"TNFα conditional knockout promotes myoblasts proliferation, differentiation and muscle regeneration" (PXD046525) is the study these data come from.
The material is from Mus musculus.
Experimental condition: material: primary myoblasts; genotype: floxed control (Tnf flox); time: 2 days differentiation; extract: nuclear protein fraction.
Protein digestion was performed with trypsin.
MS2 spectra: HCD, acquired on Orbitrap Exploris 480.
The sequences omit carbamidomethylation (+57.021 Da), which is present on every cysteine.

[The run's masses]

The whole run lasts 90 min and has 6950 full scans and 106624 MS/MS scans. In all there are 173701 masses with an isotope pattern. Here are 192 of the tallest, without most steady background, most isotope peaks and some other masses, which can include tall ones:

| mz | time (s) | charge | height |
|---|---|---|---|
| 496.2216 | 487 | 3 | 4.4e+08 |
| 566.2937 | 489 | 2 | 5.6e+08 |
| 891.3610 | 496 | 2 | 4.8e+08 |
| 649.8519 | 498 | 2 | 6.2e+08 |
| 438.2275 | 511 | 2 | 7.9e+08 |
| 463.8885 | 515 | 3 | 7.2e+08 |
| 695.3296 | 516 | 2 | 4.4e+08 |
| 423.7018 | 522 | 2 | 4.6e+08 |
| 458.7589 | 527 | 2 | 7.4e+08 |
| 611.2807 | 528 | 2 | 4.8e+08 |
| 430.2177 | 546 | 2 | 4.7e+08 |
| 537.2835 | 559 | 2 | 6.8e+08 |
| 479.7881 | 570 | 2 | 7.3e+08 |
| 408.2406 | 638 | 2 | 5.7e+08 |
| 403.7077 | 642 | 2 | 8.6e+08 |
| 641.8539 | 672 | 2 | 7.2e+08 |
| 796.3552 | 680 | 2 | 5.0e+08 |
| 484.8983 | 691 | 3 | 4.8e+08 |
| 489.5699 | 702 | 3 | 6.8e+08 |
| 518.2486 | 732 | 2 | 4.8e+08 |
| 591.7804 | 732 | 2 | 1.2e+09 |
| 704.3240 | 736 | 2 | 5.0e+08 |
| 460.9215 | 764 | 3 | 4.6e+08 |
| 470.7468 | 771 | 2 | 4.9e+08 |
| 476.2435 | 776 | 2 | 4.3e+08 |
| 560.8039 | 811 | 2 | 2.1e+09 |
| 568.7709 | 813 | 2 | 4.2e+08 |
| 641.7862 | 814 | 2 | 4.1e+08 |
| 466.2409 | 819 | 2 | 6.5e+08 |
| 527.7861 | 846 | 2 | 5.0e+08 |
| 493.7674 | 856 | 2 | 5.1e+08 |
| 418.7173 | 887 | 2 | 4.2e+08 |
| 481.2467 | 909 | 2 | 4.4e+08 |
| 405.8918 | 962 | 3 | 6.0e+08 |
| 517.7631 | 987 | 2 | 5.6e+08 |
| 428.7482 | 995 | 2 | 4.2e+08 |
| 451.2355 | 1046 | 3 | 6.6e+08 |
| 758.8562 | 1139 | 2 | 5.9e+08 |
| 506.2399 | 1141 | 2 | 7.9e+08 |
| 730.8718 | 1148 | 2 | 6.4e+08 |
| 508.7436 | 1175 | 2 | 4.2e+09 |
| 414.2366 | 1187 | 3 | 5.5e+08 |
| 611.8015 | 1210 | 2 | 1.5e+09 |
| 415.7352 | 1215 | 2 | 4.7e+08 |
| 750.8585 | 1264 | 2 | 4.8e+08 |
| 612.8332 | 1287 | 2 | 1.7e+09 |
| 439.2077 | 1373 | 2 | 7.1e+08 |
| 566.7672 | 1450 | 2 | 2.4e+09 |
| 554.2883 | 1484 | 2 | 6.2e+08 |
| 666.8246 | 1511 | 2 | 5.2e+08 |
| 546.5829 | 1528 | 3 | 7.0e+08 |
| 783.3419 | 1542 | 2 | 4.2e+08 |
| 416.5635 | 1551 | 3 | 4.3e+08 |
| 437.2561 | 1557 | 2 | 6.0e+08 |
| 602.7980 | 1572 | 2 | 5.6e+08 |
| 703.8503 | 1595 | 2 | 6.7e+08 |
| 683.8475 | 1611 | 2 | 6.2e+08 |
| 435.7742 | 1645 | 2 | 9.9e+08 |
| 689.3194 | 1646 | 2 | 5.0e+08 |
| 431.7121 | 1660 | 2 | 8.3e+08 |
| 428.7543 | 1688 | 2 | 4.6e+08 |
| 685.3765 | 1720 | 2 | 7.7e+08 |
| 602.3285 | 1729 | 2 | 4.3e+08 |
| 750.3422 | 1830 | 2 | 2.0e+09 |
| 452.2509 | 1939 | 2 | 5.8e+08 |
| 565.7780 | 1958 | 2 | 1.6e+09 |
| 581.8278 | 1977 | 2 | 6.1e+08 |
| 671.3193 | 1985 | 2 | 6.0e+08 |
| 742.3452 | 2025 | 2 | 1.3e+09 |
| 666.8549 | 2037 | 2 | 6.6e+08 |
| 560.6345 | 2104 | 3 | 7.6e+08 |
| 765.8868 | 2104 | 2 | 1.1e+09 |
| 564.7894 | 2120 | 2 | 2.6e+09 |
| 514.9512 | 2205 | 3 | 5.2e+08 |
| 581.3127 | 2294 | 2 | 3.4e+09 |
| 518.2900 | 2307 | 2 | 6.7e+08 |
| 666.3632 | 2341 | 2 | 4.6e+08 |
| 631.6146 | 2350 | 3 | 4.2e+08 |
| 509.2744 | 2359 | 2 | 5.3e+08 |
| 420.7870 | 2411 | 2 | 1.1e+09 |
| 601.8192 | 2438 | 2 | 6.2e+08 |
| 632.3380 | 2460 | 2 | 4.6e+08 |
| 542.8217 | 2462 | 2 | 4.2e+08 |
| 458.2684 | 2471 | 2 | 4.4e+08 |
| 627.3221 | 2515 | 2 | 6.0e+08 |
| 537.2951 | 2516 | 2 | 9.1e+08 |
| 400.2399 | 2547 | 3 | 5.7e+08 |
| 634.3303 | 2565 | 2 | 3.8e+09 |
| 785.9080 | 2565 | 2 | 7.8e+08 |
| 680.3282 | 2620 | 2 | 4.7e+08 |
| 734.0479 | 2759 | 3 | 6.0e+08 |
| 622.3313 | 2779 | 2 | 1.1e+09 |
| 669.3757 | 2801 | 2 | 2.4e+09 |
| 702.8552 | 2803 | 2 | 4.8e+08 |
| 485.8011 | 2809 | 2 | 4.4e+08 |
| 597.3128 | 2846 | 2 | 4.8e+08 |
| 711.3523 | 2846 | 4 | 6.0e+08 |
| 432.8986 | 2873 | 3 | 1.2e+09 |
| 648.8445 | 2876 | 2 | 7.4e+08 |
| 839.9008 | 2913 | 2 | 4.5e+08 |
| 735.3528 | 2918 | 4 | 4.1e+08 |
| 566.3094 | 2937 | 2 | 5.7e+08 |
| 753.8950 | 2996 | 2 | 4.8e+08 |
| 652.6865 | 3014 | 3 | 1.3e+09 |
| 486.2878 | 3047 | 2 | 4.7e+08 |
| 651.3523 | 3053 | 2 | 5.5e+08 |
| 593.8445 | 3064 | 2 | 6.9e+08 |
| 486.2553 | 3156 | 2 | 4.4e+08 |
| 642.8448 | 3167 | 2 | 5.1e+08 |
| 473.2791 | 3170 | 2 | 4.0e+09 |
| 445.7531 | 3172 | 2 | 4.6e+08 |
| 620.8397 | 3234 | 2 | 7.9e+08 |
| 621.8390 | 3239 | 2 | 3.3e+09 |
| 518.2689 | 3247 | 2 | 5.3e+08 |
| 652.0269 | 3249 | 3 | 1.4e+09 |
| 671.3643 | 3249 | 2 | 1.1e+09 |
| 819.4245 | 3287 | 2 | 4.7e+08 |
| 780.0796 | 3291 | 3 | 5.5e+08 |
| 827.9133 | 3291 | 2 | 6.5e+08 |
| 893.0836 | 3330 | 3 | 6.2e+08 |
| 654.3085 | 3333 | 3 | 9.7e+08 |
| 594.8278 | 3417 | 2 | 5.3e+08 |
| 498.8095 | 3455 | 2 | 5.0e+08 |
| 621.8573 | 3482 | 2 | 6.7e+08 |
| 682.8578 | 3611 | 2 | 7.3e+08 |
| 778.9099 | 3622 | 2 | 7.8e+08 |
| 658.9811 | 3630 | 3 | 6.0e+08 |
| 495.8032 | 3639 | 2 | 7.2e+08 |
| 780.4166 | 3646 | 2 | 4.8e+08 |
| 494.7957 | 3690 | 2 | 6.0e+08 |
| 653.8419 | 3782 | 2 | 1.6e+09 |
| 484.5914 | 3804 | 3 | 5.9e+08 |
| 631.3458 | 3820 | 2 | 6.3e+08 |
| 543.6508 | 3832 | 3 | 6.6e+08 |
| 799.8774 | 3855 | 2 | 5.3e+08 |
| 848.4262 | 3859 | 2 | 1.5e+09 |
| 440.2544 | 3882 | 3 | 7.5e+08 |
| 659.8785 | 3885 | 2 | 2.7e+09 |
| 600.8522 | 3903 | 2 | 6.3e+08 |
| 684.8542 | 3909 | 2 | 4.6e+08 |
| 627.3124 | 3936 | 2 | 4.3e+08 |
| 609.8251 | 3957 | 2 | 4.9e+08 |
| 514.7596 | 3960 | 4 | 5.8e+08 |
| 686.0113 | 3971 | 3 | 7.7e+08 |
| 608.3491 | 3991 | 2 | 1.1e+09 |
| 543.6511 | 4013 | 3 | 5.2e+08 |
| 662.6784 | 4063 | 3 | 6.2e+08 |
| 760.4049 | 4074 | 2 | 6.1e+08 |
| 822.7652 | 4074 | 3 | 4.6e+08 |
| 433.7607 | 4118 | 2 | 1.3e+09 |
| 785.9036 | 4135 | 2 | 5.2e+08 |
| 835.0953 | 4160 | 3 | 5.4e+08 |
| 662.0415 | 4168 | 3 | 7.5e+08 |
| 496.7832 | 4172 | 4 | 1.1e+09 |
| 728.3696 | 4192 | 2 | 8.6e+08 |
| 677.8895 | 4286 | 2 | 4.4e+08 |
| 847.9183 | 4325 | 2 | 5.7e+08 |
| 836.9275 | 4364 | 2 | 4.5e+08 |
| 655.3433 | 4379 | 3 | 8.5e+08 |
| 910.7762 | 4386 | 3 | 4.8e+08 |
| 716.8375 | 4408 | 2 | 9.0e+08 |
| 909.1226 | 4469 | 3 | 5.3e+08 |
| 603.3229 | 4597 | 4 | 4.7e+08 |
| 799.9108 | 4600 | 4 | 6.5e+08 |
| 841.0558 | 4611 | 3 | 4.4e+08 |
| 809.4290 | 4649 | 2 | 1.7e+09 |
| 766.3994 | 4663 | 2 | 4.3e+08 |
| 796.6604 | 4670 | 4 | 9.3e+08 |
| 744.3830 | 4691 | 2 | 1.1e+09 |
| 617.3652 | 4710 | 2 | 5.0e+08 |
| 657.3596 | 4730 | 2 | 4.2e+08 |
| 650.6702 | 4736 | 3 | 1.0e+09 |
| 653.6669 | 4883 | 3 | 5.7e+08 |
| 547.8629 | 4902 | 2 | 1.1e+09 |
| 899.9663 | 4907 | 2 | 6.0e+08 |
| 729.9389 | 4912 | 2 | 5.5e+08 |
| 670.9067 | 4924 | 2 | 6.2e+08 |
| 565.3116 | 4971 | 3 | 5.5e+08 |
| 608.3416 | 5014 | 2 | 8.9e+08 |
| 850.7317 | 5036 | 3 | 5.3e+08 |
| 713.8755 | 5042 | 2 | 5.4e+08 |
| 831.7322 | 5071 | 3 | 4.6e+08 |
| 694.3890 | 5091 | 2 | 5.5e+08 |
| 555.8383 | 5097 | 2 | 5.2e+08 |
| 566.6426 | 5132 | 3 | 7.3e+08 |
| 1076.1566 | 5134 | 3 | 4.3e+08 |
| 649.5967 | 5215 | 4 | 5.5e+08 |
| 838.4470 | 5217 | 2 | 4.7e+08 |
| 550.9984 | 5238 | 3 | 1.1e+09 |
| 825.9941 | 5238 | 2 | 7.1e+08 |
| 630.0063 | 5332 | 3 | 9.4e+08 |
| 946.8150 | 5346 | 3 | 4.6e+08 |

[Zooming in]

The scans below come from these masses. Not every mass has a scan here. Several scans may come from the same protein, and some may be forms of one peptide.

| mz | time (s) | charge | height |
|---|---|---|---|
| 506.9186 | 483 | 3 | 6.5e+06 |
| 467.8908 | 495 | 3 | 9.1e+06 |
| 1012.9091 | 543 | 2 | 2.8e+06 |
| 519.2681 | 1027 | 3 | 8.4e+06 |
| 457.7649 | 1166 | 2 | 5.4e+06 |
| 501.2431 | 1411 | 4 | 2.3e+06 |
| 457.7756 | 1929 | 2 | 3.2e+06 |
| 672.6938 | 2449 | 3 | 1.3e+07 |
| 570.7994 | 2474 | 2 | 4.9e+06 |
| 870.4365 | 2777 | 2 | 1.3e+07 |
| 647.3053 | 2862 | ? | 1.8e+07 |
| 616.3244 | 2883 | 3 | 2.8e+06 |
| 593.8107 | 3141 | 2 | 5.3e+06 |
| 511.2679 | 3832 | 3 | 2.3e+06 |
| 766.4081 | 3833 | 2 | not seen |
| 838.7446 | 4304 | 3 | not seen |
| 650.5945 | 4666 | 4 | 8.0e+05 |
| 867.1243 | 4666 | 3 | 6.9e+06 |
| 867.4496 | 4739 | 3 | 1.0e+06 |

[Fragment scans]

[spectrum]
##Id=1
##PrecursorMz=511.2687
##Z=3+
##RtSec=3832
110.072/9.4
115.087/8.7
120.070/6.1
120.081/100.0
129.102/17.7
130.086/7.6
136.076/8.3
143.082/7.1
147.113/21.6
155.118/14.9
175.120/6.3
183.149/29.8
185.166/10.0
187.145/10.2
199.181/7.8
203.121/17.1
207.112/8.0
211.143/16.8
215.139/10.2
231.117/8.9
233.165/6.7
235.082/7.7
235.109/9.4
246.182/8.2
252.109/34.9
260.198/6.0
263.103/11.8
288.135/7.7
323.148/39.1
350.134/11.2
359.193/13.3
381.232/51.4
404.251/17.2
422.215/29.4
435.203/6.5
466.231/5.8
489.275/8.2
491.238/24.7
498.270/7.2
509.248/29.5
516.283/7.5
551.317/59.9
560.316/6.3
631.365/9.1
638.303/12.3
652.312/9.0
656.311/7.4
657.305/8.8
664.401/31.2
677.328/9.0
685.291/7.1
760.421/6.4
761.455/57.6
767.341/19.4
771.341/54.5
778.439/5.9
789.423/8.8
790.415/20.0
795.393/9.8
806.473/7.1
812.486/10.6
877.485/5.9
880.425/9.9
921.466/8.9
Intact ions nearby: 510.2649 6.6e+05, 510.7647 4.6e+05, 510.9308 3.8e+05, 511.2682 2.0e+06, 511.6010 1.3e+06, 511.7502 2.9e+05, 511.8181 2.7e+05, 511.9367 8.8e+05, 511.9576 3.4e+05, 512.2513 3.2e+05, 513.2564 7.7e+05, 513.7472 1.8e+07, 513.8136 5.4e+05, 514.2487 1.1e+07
Proposed peptides:
1. NHAVSFDPLFSAVK (confidence 0.99)
Protein: N-acetylated-alpha-linked acidic dipeptidase 2 (Naalad2, Q9CZR2)
Ion assignments:
120.081,imm. F
551.317,y5
761.455,y7
771.341,b7
381.232,y7++
323.148,b3
252.109,b2
664.401,y6
183.149,int. PL-CO
509.248,b5
422.215,b4
491.238,b9++
147.113,y1
129.102,y1-H2O
404.251,y4
211.143,int. PL
638.303,b6-H2O
263.103,int. FD
350.134,int. SFD
235.109,int. SF
110.072,imm. H
246.182,y2
207.112,int. SF-CO
235.082,b2-NH3
130.086,y1-NH3
516.283,int. PLFSA
656.311,b6

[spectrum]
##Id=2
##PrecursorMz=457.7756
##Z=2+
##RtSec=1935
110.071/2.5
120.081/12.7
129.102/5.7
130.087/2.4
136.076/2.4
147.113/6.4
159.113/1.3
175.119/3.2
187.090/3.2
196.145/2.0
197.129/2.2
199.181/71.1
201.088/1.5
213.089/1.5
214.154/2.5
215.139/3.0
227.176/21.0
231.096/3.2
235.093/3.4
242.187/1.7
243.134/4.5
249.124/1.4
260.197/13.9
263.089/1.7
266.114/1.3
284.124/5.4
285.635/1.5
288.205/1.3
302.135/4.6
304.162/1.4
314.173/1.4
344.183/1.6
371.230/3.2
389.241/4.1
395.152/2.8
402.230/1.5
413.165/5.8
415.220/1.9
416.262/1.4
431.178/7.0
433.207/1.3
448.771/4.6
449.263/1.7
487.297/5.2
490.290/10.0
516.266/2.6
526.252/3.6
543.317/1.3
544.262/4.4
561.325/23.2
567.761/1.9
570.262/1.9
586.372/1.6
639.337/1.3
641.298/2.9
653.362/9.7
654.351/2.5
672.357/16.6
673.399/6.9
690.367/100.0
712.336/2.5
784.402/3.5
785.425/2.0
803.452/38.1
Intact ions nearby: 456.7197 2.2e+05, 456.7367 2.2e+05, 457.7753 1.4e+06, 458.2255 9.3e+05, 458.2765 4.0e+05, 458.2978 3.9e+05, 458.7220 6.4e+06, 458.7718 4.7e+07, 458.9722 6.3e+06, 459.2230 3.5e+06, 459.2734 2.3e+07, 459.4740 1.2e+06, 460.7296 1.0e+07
Proposed peptides:
1. QLSVAQLR (confidence 0.90)
Protein: N-acetylated-alpha-linked acidic dipeptidase 2 (Naalad2, Q9CZR2)
Ion assignments:
673.399,y6
487.297,y4
448.771,p-H2O++
175.119,y1
214.154,a2
449.263,p-NH3++
586.372,y5
416.262,y3
288.205,y2
Probable second peptide in the scan: LLEATELK, charge 2, m/z 458.77; its peaks: y1 147.113, b2 227.176, y2 260.197, y3 389.241, y4 490.290, y5 561.325, y6 690.367, y7 803.452

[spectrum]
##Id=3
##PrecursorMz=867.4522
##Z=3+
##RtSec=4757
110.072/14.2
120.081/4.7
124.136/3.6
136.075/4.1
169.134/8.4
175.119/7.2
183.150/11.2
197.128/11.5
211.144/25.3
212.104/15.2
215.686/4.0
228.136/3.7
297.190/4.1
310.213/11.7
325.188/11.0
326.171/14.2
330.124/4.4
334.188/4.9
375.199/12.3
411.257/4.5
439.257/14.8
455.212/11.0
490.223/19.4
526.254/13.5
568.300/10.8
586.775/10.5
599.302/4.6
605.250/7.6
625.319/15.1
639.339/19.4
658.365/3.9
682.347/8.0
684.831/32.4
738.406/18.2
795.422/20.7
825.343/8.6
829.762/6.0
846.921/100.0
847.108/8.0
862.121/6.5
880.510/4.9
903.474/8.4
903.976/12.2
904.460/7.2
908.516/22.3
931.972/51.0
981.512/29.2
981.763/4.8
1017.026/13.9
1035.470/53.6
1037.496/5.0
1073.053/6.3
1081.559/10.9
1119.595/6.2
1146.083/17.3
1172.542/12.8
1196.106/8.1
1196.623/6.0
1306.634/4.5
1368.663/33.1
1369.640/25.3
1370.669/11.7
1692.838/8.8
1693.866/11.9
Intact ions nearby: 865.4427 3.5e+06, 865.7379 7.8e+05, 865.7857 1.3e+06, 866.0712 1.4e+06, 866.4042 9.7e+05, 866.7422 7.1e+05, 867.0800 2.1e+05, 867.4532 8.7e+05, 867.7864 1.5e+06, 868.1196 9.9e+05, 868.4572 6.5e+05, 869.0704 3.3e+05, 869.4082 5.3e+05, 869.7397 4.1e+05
Proposed peptides:
1. LPVEEAVGIPNIPVHPIGYN[Deamidated]DAER (confidence 0.98)
Protein: N-acetylated-alpha-linked acidic dipeptidase 2 (Naalad2, Q9CZR2)
Ion assignments:
846.921,y15++
1035.470,y9
931.972,y17++
1368.663,y12
684.831,y12++
981.512,y18++
211.144,b2
908.516,b9
795.422,b8
639.339,b6
490.223,y4
738.406,b7
1146.083,y21++
212.104,int. PN
625.319,int. PVEEAV
439.257,b4
110.072,imm. H
326.171,int. PVE
1017.026,y19++
526.254,int. PVEEA
1172.542,y10
375.199,y3
903.976,y16++ 13C
310.213,b3
197.128,int. PV
183.150,a2
455.212,int. PVEE
325.188,int. IPN
1081.559,y20++
568.300,b5
586.775,y10++
1692.838,y15
825.343,y7
169.134,int. PV-CO
903.474,y16++
605.250,y5
175.119,y1
1073.053,y20-NH3++
1119.595,b11
829.762,y23+++
334.188,int. PVH
880.510,a9
136.075,imm. Y
658.365,int. PNIPVH
228.136,int. NI

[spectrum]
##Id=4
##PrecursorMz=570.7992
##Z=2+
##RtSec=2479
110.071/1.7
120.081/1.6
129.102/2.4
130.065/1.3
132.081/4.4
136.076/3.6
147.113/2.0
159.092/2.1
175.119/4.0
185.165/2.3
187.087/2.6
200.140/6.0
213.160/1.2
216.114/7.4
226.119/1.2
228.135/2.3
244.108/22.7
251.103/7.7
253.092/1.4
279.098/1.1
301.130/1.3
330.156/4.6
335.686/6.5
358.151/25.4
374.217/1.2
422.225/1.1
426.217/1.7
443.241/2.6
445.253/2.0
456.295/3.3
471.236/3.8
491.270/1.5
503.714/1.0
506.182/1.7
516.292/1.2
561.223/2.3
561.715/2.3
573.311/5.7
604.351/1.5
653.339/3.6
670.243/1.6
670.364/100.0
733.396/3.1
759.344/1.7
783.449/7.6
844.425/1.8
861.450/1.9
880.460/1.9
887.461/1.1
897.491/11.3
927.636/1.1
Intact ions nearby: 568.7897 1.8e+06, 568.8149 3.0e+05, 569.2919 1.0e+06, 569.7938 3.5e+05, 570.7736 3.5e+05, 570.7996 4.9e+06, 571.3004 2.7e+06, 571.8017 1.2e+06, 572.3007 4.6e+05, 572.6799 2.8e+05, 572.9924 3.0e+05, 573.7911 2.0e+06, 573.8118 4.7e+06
Proposed peptides:
1. GWNLPGAAAQR (confidence 0.99)
Protein: N-acetylated-alpha-linked acidic dipeptidase 2 (Naalad2, Q9CZR2)
Ion assignments:
670.364,y7
358.151,b3
244.108,b2
897.491,y9
783.449,y8
216.114,a2
335.686,y7++
200.140,int. NL-CO
573.311,y6
330.156,a3
175.119,y1
471.236,b4
653.339,y7-NH3
443.241,a4
228.135,int. NL
159.092,imm. W
445.253,y4
880.460,y9-NH3
301.130,int. WN
516.292,y5
374.217,y3
226.119,int. PGA

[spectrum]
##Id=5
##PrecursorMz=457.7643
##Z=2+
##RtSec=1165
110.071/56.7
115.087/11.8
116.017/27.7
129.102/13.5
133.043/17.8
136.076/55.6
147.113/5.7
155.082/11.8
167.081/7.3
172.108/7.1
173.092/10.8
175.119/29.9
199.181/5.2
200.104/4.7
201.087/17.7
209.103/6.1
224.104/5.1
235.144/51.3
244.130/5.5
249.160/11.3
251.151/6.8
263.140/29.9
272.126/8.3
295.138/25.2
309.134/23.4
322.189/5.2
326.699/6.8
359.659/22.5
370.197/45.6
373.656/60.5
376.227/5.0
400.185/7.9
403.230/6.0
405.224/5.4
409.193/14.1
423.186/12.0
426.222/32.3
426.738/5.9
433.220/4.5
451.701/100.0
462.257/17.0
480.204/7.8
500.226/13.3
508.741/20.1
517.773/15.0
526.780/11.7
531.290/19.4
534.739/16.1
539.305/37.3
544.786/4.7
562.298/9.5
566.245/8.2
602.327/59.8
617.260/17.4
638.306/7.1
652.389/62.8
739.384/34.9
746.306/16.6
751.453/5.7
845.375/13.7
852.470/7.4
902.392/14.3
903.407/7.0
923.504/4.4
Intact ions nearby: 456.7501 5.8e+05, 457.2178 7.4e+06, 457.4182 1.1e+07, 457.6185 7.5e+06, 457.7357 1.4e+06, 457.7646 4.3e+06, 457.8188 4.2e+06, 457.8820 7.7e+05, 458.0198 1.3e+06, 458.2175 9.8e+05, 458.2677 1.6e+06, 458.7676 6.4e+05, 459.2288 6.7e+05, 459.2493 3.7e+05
Proposed peptides:
1. YVILGGHR (confidence 0.99)
Protein: N-acetylated-alpha-linked acidic dipeptidase 2 (Naalad2, Q9CZR2) (or a close relative)
Ion assignments:
652.389,y6
110.071,imm. H
136.076,imm. Y
235.144,a2
539.305,y5
426.222,y4
175.119,y1
263.140,b2
409.193,y4-NH3
326.699,y6++
751.453,y7
376.227,b3
Probable second peptide in the scan: RYCHEVGPCAEALHAQVER, charge 5, m/z 457.22; its peaks: y3 403.230, b3 480.204, y4 531.290, y5 602.327, b4 617.260, y6 739.384, b5 746.306, b6 845.375, y7 852.470, b7 902.392, y8 923.504

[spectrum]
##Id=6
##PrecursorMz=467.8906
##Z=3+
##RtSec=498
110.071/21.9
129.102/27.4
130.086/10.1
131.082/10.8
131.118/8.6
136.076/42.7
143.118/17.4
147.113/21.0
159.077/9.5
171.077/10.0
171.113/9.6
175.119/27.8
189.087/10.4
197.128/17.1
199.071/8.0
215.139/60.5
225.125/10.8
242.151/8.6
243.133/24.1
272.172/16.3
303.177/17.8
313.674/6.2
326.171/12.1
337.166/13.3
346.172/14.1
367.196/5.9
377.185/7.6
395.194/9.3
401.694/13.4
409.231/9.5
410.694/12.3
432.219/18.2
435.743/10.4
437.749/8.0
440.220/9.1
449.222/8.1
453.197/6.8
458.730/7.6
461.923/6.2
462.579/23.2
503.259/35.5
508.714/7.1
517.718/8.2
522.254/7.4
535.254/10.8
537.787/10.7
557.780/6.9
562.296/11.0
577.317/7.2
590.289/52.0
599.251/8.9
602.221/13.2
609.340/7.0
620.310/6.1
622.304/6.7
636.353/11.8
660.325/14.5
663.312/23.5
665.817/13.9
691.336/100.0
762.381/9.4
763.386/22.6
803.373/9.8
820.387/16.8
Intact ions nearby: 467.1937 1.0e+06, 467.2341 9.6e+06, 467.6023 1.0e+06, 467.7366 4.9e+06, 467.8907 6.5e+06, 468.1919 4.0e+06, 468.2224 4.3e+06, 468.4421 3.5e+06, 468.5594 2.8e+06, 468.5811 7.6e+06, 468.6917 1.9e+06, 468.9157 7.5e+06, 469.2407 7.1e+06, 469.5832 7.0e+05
Proposed peptides:
1. ASEAHCHYVTVK (confidence 0.70)
Protein: Peroxisomal acyl-coenzyme A oxidase 1 (Acox1, Q9R0H0), if the peptide is right
Ion assignments:
215.139,y4-NH3++
136.076,imm. Y
129.102,y1-H2O
110.071,imm. H
147.113,y1
665.817,y11++
131.082,a2
130.086,y1-NH3
159.077,b2
522.254,y8++
557.780,y9++
622.304,y10++

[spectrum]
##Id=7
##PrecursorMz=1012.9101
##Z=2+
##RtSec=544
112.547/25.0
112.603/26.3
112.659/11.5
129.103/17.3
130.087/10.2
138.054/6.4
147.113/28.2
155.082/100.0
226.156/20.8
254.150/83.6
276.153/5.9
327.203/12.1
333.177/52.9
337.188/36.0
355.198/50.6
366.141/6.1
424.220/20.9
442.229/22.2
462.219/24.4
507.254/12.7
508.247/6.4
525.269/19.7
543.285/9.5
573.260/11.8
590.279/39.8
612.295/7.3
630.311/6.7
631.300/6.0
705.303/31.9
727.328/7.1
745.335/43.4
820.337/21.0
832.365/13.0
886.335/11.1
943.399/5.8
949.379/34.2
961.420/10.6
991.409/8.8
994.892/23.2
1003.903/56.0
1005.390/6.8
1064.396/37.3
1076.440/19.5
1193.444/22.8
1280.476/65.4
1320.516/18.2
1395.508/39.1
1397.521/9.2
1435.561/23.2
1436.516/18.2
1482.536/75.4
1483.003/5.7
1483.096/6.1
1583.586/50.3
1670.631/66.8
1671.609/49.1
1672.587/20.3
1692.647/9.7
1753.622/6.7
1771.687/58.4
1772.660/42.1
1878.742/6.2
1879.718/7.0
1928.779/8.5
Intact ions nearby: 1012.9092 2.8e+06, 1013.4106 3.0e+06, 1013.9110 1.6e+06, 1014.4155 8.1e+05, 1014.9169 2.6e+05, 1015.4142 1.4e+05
Proposed peptides:
1. PGVTSTSDSEDEDDQEGEK (confidence 0.99)
Protein: PC4 and SFRS1-interacting protein (Psip1, Q99JF8)
Ion assignments:
155.082,b2
254.150,b3
1482.536,y13
1670.631,y15
1280.476,y11
1771.687,y16
1003.903,p-H2O++
333.177,y3
355.198,b4
1583.586,y14
745.335,b8
590.279,y5
1395.508,y12
1064.396,y9
337.188,b4-H2O
949.379,y8
705.303,y6
147.113,y1
462.219,y4
1193.444,y10
442.229,b5
820.337,y7
424.220,b5-H2O
226.156,a3
525.269,b6-H2O
1076.440,b11
1320.516,b13
129.103,y1-H2O
832.365,b9
327.203,a4
573.260,y5-NH3
886.335,y16++
961.420,b10
130.087,y1-NH3
1692.647,b16
543.285,b6
612.295,b7-H2O
727.328,b8-H2O
630.311,b7
276.153,y2
943.399,b10-H2O

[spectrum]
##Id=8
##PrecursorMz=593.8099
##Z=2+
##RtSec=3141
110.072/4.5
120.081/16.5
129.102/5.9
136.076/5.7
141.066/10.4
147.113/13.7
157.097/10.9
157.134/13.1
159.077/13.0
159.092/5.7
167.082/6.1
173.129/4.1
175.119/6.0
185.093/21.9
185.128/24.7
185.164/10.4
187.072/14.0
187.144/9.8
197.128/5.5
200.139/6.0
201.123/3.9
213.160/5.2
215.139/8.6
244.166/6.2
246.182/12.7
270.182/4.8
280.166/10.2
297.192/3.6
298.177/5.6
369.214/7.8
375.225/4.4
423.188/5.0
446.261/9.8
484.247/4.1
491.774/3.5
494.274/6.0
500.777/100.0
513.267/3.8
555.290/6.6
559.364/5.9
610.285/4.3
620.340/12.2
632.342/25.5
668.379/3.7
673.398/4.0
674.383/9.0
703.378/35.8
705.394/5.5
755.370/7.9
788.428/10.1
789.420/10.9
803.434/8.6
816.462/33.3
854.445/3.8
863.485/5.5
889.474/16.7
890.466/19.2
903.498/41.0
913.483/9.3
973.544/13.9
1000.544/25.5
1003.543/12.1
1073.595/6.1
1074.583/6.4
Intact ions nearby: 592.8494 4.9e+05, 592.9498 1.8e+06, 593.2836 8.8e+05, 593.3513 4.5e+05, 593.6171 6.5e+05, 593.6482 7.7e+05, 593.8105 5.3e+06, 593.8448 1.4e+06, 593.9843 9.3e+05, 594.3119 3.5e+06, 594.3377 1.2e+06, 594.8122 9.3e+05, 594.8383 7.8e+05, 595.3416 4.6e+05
Proposed peptides:
1. ADPSLAWAEVK (confidence 0.99)
Protein: N-acetylated-alpha-linked acidic dipeptidase 2 (Naalad2, Q9CZR2)
Ion assignments:
500.777,y9++
903.498,y8
703.378,y6
816.462,y7
1000.544,y9
632.342,y5
185.128,int. LA
185.093,int. PS
187.072,b2
147.113,y1
157.134,int. LA-CO
159.077,a2
246.182,y2
157.097,int. PS-CO
280.166,int. PSL-H2O
446.261,y4
369.214,int. PSLA
555.290,int. PSLAW
167.082,int. PS-H2O
129.102,y1-H2O
159.092,imm. W
298.177,int. PSL
375.225,y3
173.129,int. SL-CO
201.123,int. SL
491.774,y9-H2O++

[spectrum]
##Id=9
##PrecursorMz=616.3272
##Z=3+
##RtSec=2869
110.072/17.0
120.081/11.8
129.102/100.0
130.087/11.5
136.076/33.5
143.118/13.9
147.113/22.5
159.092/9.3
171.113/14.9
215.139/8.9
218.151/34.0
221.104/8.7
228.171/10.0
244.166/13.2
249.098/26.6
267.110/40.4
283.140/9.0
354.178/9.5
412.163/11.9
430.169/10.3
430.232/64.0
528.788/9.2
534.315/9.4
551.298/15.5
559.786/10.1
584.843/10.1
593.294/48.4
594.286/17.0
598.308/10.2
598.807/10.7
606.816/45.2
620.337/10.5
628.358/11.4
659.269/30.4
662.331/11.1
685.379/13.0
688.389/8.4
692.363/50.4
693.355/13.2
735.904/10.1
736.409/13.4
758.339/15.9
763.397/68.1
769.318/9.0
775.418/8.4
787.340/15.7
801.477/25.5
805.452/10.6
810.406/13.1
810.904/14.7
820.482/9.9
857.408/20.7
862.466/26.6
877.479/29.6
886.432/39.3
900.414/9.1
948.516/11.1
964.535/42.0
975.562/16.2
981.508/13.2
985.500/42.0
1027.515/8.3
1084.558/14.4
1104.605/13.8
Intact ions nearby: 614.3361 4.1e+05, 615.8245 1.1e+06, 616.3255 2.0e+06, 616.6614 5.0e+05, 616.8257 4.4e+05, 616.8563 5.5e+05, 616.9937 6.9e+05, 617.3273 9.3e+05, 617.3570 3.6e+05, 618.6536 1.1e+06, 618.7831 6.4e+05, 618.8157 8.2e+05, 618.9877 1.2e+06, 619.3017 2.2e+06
Proposed peptides:
1. VKPPEGYDVVAVYPN[Deamidated]AK (confidence 0.98)
Protein: PDZ and LIM domain protein 4 (Pdlim4, P70271)
Ion assignments:
129.102,y1-H2O
763.397,y7
430.232,y4
692.363,y6
593.294,y5
985.500,b9
886.432,b8
218.151,y2
136.076,imm. Y
659.269,int. PPEGYD
862.466,y8
147.113,y1
810.904,y15++ 13C
1084.558,b10
810.406,y15++
130.087,y1-NH3
228.171,b2

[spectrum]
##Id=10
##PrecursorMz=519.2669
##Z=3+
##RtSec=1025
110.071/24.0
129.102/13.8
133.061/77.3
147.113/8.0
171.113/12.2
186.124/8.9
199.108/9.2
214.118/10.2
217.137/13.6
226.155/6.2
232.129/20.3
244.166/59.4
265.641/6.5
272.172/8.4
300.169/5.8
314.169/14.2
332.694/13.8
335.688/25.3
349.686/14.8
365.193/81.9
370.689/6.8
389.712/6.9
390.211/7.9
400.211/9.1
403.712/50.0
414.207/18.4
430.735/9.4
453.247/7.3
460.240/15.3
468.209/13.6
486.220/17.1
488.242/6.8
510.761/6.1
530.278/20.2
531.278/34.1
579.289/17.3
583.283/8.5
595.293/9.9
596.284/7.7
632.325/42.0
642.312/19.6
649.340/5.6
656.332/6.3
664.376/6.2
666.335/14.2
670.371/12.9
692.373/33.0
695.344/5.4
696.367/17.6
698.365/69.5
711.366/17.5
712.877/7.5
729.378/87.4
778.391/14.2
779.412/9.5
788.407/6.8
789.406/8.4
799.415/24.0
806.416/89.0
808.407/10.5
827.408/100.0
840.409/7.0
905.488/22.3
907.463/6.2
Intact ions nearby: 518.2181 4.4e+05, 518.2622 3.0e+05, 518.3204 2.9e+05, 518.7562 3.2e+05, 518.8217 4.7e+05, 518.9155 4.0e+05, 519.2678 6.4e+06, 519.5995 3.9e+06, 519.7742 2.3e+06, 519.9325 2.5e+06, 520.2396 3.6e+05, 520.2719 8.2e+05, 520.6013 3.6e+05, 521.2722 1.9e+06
Proposed peptides:
1. MLREPAEPTASEPK (confidence 0.99)
Protein: PDZ and LIM domain protein 4 (Pdlim4, P70271)
Ion assignments:
827.408,b7
729.378,y7
365.193,y7++
698.365,b6
244.166,y2
632.325,y6
531.278,y5
799.415,a7
530.278,b4
414.207,b7++
711.366,y7-H2O
486.220,int. PTASE
460.240,y4
349.686,b6++
314.169,b5++
778.391,p++
129.102,y1-H2O
217.137,a2
670.371,a6
171.113,int. PT-CO
199.108,int. PT
583.283,b11-H2O++
147.113,y1
712.877,y13++
840.409,y8-H2O
265.641,b4++
656.332,y12++
226.155,y2-H2O
Probable second peptide in the scan: HQALQAEIAGHEPR, charge 3, m/z 519.60; its peaks: y2 272.172, y5 595.293, b6 649.340, y6 666.335, y7 779.412

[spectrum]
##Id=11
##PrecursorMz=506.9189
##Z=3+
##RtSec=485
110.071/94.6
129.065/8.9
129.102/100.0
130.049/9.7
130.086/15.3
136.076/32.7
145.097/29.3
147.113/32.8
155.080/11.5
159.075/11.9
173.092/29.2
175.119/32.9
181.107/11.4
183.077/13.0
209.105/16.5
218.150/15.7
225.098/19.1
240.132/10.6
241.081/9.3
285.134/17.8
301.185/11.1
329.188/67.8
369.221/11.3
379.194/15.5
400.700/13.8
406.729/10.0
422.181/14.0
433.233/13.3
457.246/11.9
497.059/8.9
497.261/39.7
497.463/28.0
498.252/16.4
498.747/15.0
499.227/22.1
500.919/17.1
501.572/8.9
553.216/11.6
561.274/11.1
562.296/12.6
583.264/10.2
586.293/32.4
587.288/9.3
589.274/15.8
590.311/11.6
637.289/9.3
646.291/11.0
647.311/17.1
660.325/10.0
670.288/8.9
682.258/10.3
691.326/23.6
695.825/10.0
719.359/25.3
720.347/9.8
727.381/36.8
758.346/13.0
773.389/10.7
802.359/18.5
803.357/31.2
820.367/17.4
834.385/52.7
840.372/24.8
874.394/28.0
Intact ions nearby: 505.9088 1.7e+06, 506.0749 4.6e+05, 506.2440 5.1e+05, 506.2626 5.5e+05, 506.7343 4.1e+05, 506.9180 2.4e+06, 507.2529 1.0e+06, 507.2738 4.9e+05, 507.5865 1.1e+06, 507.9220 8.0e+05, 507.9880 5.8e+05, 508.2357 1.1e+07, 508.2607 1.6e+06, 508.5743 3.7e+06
Proposed peptides:
1. RKGDEVDGTDEVAK (confidence 0.99)
Protein: Poly [ADP-ribose] polymerase 1 (Parp1, P11103)
Ion assignments:
129.102,y1-H2O
834.385,y8
147.113,y1
586.293,b5
719.359,y7
285.134,b5-NH3++
500.919,p-H2O+++
589.274,y11++
218.150,y2
130.086,y1-NH3
400.700,b7++
457.246,b4

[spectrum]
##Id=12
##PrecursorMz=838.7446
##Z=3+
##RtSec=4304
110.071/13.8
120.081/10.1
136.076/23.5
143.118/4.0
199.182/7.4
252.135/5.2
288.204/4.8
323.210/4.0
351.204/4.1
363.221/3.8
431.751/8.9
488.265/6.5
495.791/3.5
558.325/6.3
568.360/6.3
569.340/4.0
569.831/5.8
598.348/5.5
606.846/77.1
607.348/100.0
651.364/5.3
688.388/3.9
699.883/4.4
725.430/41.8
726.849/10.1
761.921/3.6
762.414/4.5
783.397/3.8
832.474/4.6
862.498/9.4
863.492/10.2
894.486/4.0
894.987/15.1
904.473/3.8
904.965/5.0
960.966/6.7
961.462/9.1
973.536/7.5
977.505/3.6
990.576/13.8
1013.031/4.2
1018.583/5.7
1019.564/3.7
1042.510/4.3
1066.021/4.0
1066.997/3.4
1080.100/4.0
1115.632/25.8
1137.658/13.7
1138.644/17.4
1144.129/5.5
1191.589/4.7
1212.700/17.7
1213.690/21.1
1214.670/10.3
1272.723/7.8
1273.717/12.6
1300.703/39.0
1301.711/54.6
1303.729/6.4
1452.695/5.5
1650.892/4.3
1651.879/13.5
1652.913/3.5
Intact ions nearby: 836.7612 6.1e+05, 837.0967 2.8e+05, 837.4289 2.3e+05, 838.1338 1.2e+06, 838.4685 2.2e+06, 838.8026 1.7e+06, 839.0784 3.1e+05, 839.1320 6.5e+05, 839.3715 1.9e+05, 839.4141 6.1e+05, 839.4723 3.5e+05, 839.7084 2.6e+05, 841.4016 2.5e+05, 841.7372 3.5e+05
Proposed peptides:
1. VADGM[Oxidation]AFGALLPCKECSGQLVFK (confidence 0.60)
Protein: Poly [ADP-ribose] polymerase 1 (Parp1, P11103), if the peptide is right
Ion assignments:
726.849,y12++
120.081,imm. F
1452.695,y12
1013.031,y18++
143.118,a2
783.397,y13++
977.505,y17++
Probable second peptide in the scan: LLQGRPPLDFYPPGVHPSGLVPR, charge 3, m/z 838.13; its peaks: b5 568.360, y7 725.430, y8 862.498, b9 990.576, y10 1018.583, y11 1115.632, b11 1300.703

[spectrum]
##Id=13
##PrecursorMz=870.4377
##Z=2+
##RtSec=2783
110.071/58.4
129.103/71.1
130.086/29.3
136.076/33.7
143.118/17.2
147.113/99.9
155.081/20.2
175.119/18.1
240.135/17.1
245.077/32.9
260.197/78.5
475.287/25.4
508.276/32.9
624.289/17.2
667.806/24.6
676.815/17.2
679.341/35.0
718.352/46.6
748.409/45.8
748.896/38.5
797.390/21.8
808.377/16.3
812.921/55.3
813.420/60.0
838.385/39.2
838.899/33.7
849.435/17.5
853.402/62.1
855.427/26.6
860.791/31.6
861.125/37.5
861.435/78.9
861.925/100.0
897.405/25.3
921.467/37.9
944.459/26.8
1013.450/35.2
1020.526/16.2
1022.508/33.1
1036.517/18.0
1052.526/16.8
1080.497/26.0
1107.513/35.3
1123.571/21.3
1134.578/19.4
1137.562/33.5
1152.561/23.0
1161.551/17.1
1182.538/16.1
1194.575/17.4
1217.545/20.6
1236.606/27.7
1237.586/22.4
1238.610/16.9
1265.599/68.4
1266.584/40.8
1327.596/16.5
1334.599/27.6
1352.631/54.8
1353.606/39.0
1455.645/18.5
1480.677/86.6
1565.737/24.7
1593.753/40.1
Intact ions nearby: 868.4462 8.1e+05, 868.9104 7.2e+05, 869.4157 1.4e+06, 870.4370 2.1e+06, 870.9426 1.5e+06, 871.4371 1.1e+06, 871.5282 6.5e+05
Proposed peptides:
1. DELGFRPEYSASQLK (confidence 0.99)
Protein: Poly [ADP-ribose] polymerase 1 (Parp1, P11103)
Ion assignments:
861.925,p-NH3++
147.113,y1
1480.677,b13
861.435,p-H2O++
260.197,y2
129.103,y1-H2O
1265.599,b11
813.420,y14++ 13C
812.921,y14++
1352.631,b12
718.352,b6
748.409,y13++
1593.753,b14
1107.513,b9
136.076,imm. Y
1022.508,y9
245.077,b2
130.086,y1-NH3
1334.599,b12-H2O
944.459,b8
475.287,y4
667.806,b12-H2O++
1237.586,a11
797.390,b14++
676.815,b12++
624.289,b11-H2O++

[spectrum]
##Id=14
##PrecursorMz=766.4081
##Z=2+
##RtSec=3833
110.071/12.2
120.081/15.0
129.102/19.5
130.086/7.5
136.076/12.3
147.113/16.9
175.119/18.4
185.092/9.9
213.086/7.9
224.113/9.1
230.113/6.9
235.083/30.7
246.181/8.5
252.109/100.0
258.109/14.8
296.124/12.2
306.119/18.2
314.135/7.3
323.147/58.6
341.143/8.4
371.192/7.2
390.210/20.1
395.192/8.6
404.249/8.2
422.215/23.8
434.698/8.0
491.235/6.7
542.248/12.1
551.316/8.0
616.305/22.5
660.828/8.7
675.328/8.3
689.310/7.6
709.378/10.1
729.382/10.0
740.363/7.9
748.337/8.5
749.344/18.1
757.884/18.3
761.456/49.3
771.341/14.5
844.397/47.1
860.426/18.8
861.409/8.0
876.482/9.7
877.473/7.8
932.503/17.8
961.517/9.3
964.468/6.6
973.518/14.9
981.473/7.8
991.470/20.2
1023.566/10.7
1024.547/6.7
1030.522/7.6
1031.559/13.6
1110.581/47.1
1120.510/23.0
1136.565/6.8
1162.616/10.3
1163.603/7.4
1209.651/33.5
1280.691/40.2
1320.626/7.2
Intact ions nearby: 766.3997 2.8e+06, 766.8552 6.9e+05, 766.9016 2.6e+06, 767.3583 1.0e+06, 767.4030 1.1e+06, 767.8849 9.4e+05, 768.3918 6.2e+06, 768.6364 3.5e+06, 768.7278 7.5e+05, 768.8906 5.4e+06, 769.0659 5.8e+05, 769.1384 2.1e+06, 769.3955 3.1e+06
Same neutral mass as scan 1, at another charge and at about the same time. The peaks in common include scan 1's b3, b4, b7, y1, y2, y4, y5 and y7.
Proposed peptides:
1. NHAVSFDPLFSAVK (confidence 0.90)
Protein: N-acetylated-alpha-linked acidic dipeptidase 2 (Naalad2, Q9CZR2)
Ion assignments:
252.109,b2
323.147,b3
761.456,y7
1110.581,y10
1280.691,y12
1209.651,y11
235.083,b2-NH3
422.215,b4
129.102,y1-H2O
757.884,p-NH3++
306.119,b3-NH3
147.113,y1
120.081,imm. F
771.341,b7
110.071,imm. H
709.378,y13++
185.092,int. DP-CO
876.482,y8
224.113,a2
246.181,y2
404.249,y4
551.316,y5
434.698,b8++
213.086,int. DP
981.473,b9
130.086,y1-NH3

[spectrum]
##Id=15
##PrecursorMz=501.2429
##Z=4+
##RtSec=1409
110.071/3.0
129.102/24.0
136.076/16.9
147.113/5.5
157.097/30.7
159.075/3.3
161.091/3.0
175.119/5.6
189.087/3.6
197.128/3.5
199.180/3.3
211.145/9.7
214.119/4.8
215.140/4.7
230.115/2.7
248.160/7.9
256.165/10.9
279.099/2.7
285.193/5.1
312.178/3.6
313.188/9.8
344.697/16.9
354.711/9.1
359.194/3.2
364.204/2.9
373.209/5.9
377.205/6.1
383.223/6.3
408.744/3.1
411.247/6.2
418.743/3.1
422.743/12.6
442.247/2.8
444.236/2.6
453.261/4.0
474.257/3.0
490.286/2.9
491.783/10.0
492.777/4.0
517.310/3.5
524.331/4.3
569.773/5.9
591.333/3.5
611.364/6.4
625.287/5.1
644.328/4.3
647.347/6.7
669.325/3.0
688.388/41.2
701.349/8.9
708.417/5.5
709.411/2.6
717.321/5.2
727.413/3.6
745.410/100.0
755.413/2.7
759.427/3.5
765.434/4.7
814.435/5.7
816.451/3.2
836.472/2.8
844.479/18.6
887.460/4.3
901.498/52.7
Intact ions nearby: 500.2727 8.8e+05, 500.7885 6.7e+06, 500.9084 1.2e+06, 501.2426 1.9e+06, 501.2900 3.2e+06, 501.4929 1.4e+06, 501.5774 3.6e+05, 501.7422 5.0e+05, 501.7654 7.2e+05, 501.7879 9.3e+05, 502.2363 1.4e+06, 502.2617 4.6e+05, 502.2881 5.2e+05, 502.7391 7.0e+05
Proposed peptides:
1. EITGTYAQTEMGHGTHLR (confidence 0.25)
Protein: a variant or close relative of Peroxisomal acyl-coenzyme A oxidase 1 (Acox1, Q9R0H0), if the peptide is right
Ion assignments:
136.076,imm. Y
569.773,y10++
175.119,y1
625.287,y11-NH3++
215.140,a2
669.325,y12++
110.071,imm. H

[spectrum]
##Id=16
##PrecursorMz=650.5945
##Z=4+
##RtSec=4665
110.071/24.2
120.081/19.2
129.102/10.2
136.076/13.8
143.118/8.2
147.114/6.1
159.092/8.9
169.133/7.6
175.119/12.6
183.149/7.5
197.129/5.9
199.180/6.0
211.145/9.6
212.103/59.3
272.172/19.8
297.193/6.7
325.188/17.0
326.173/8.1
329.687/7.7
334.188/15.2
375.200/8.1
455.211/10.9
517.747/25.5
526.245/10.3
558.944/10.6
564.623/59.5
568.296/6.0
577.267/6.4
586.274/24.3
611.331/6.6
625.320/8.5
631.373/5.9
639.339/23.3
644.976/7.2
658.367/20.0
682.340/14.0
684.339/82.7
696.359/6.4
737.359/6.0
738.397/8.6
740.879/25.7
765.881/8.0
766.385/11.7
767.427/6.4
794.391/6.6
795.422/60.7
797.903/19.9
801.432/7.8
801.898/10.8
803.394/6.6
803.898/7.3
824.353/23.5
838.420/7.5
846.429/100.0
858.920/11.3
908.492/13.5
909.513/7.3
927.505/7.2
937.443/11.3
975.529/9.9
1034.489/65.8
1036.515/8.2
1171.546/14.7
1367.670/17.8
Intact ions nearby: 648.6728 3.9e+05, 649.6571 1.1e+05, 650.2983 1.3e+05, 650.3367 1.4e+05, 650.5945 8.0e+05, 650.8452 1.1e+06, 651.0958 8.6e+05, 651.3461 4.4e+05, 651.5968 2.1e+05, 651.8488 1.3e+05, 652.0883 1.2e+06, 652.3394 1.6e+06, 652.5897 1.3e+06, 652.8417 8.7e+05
Relative to scan 3, the neutral mass is about 0.99 Da lighter. The peaks in common include that scan's b2, b5, b6, b7, b8, y1 and y3. Moved by the same mass, divided by the ion's charge: scan 3's y7 to 824.353, y9 to 1034.489, y10 to 1171.546, y10++ to 586.274, y12 to 1367.670.
Proposed peptides:
1. LPVEEAVGIPNIPVHPIGYNDAER (confidence 0.99)
Protein: N-acetylated-alpha-linked acidic dipeptidase 2 (Naalad2, Q9CZR2)
Ion assignments:
846.429,y15++
684.339,y12++
1034.489,y9
795.422,b8
564.623,y15+++
212.103,int. PN
740.879,y13++
517.747,y9++
586.274,y10++
110.071,imm. H
824.353,y7
639.339,b6
658.367,int. PNIPVH
797.903,y14++
1367.670,y12
325.188,int. IPN
334.188,int. PVH
1171.546,y10
136.076,imm. Y
175.119,y1
937.443,y8
455.211,int. PVEE
211.145,b2
738.397,b7
625.320,int. PVEEAV
326.173,int. PVE
375.200,y3
169.133,int. PV-CO
183.149,a2
767.427,a8
577.267,y10-H2O++
568.296,b5
197.129,int. PV

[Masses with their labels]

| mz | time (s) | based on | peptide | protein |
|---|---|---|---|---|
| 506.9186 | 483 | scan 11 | RKGDEVDGTDEVAK | Parp1 |
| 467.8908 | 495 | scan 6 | ASEAHCHYVTVK (uncertain) | Acox1, if the peptide is right |
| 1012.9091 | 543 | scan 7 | PGVTSTSDSEDEDDQEGEK | Psip1 |
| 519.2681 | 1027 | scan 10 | MLREPAEPTASEPK | Pdlim4 |
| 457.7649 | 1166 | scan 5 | YVILGGHR | Naalad2 (or a close relative) |
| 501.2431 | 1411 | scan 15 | EITGTYAQTEMGHGTHLR (only a guess) | a variant or close relative of Acox1, if the peptide is right |
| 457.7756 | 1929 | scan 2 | QLSVAQLR | Naalad2 |
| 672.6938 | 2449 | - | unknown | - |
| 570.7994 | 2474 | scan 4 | GWNLPGAAAQR | Naalad2 |
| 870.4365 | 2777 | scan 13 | DELGFRPEYSASQLK | Parp1 |
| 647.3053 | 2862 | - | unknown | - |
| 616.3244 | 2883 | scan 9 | VKPPEGYDVVAVYPN[Deamidated]AK | Pdlim4 |
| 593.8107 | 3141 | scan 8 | ADPSLAWAEVK | Naalad2 |
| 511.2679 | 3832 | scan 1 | NHAVSFDPLFSAVK | Naalad2 |
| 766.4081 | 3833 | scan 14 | NHAVSFDPLFSAVK | Naalad2 |
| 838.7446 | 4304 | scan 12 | VADGM[Oxidation]AFGALLPCKECSGQLVFK (uncertain) | Parp1, if the peptide is right |
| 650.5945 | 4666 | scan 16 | LPVEEAVGIPNIPVHPIGYNDAER | Naalad2 |
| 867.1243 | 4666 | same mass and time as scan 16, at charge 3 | LPVEEAVGIPNIPVHPIGYNDAER | Naalad2 |
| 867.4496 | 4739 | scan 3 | LPVEEAVGIPNIPVHPIGYN[Deamidated]DAER | Naalad2 |

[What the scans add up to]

- Scans 1, 2, 3, 4, 5, 8, 14 and 16: 6 peptides of N-acetylated-alpha-linked acidic dipeptidase 2 (Naalad2, Q9CZR2). These scans cover residues 235-245, 271-294, 361-368, 563-570, 614-627 and 709-719 of its 740 residues. 1 of the peptides could also come from a close relative.
- Scans 9 and 10: 2 peptides of PDZ and LIM domain protein 4 (Pdlim4, P70271). These scans cover residues 193-206 and 310-326 of its 330 residues.
- Scans 11 and 13: 2 peptides of Poly [ADP-ribose] polymerase 1 (Parp1, P11103). These scans cover residues 168-182 and 208-221 of its 1013 residues. Scan 12 may belong here too.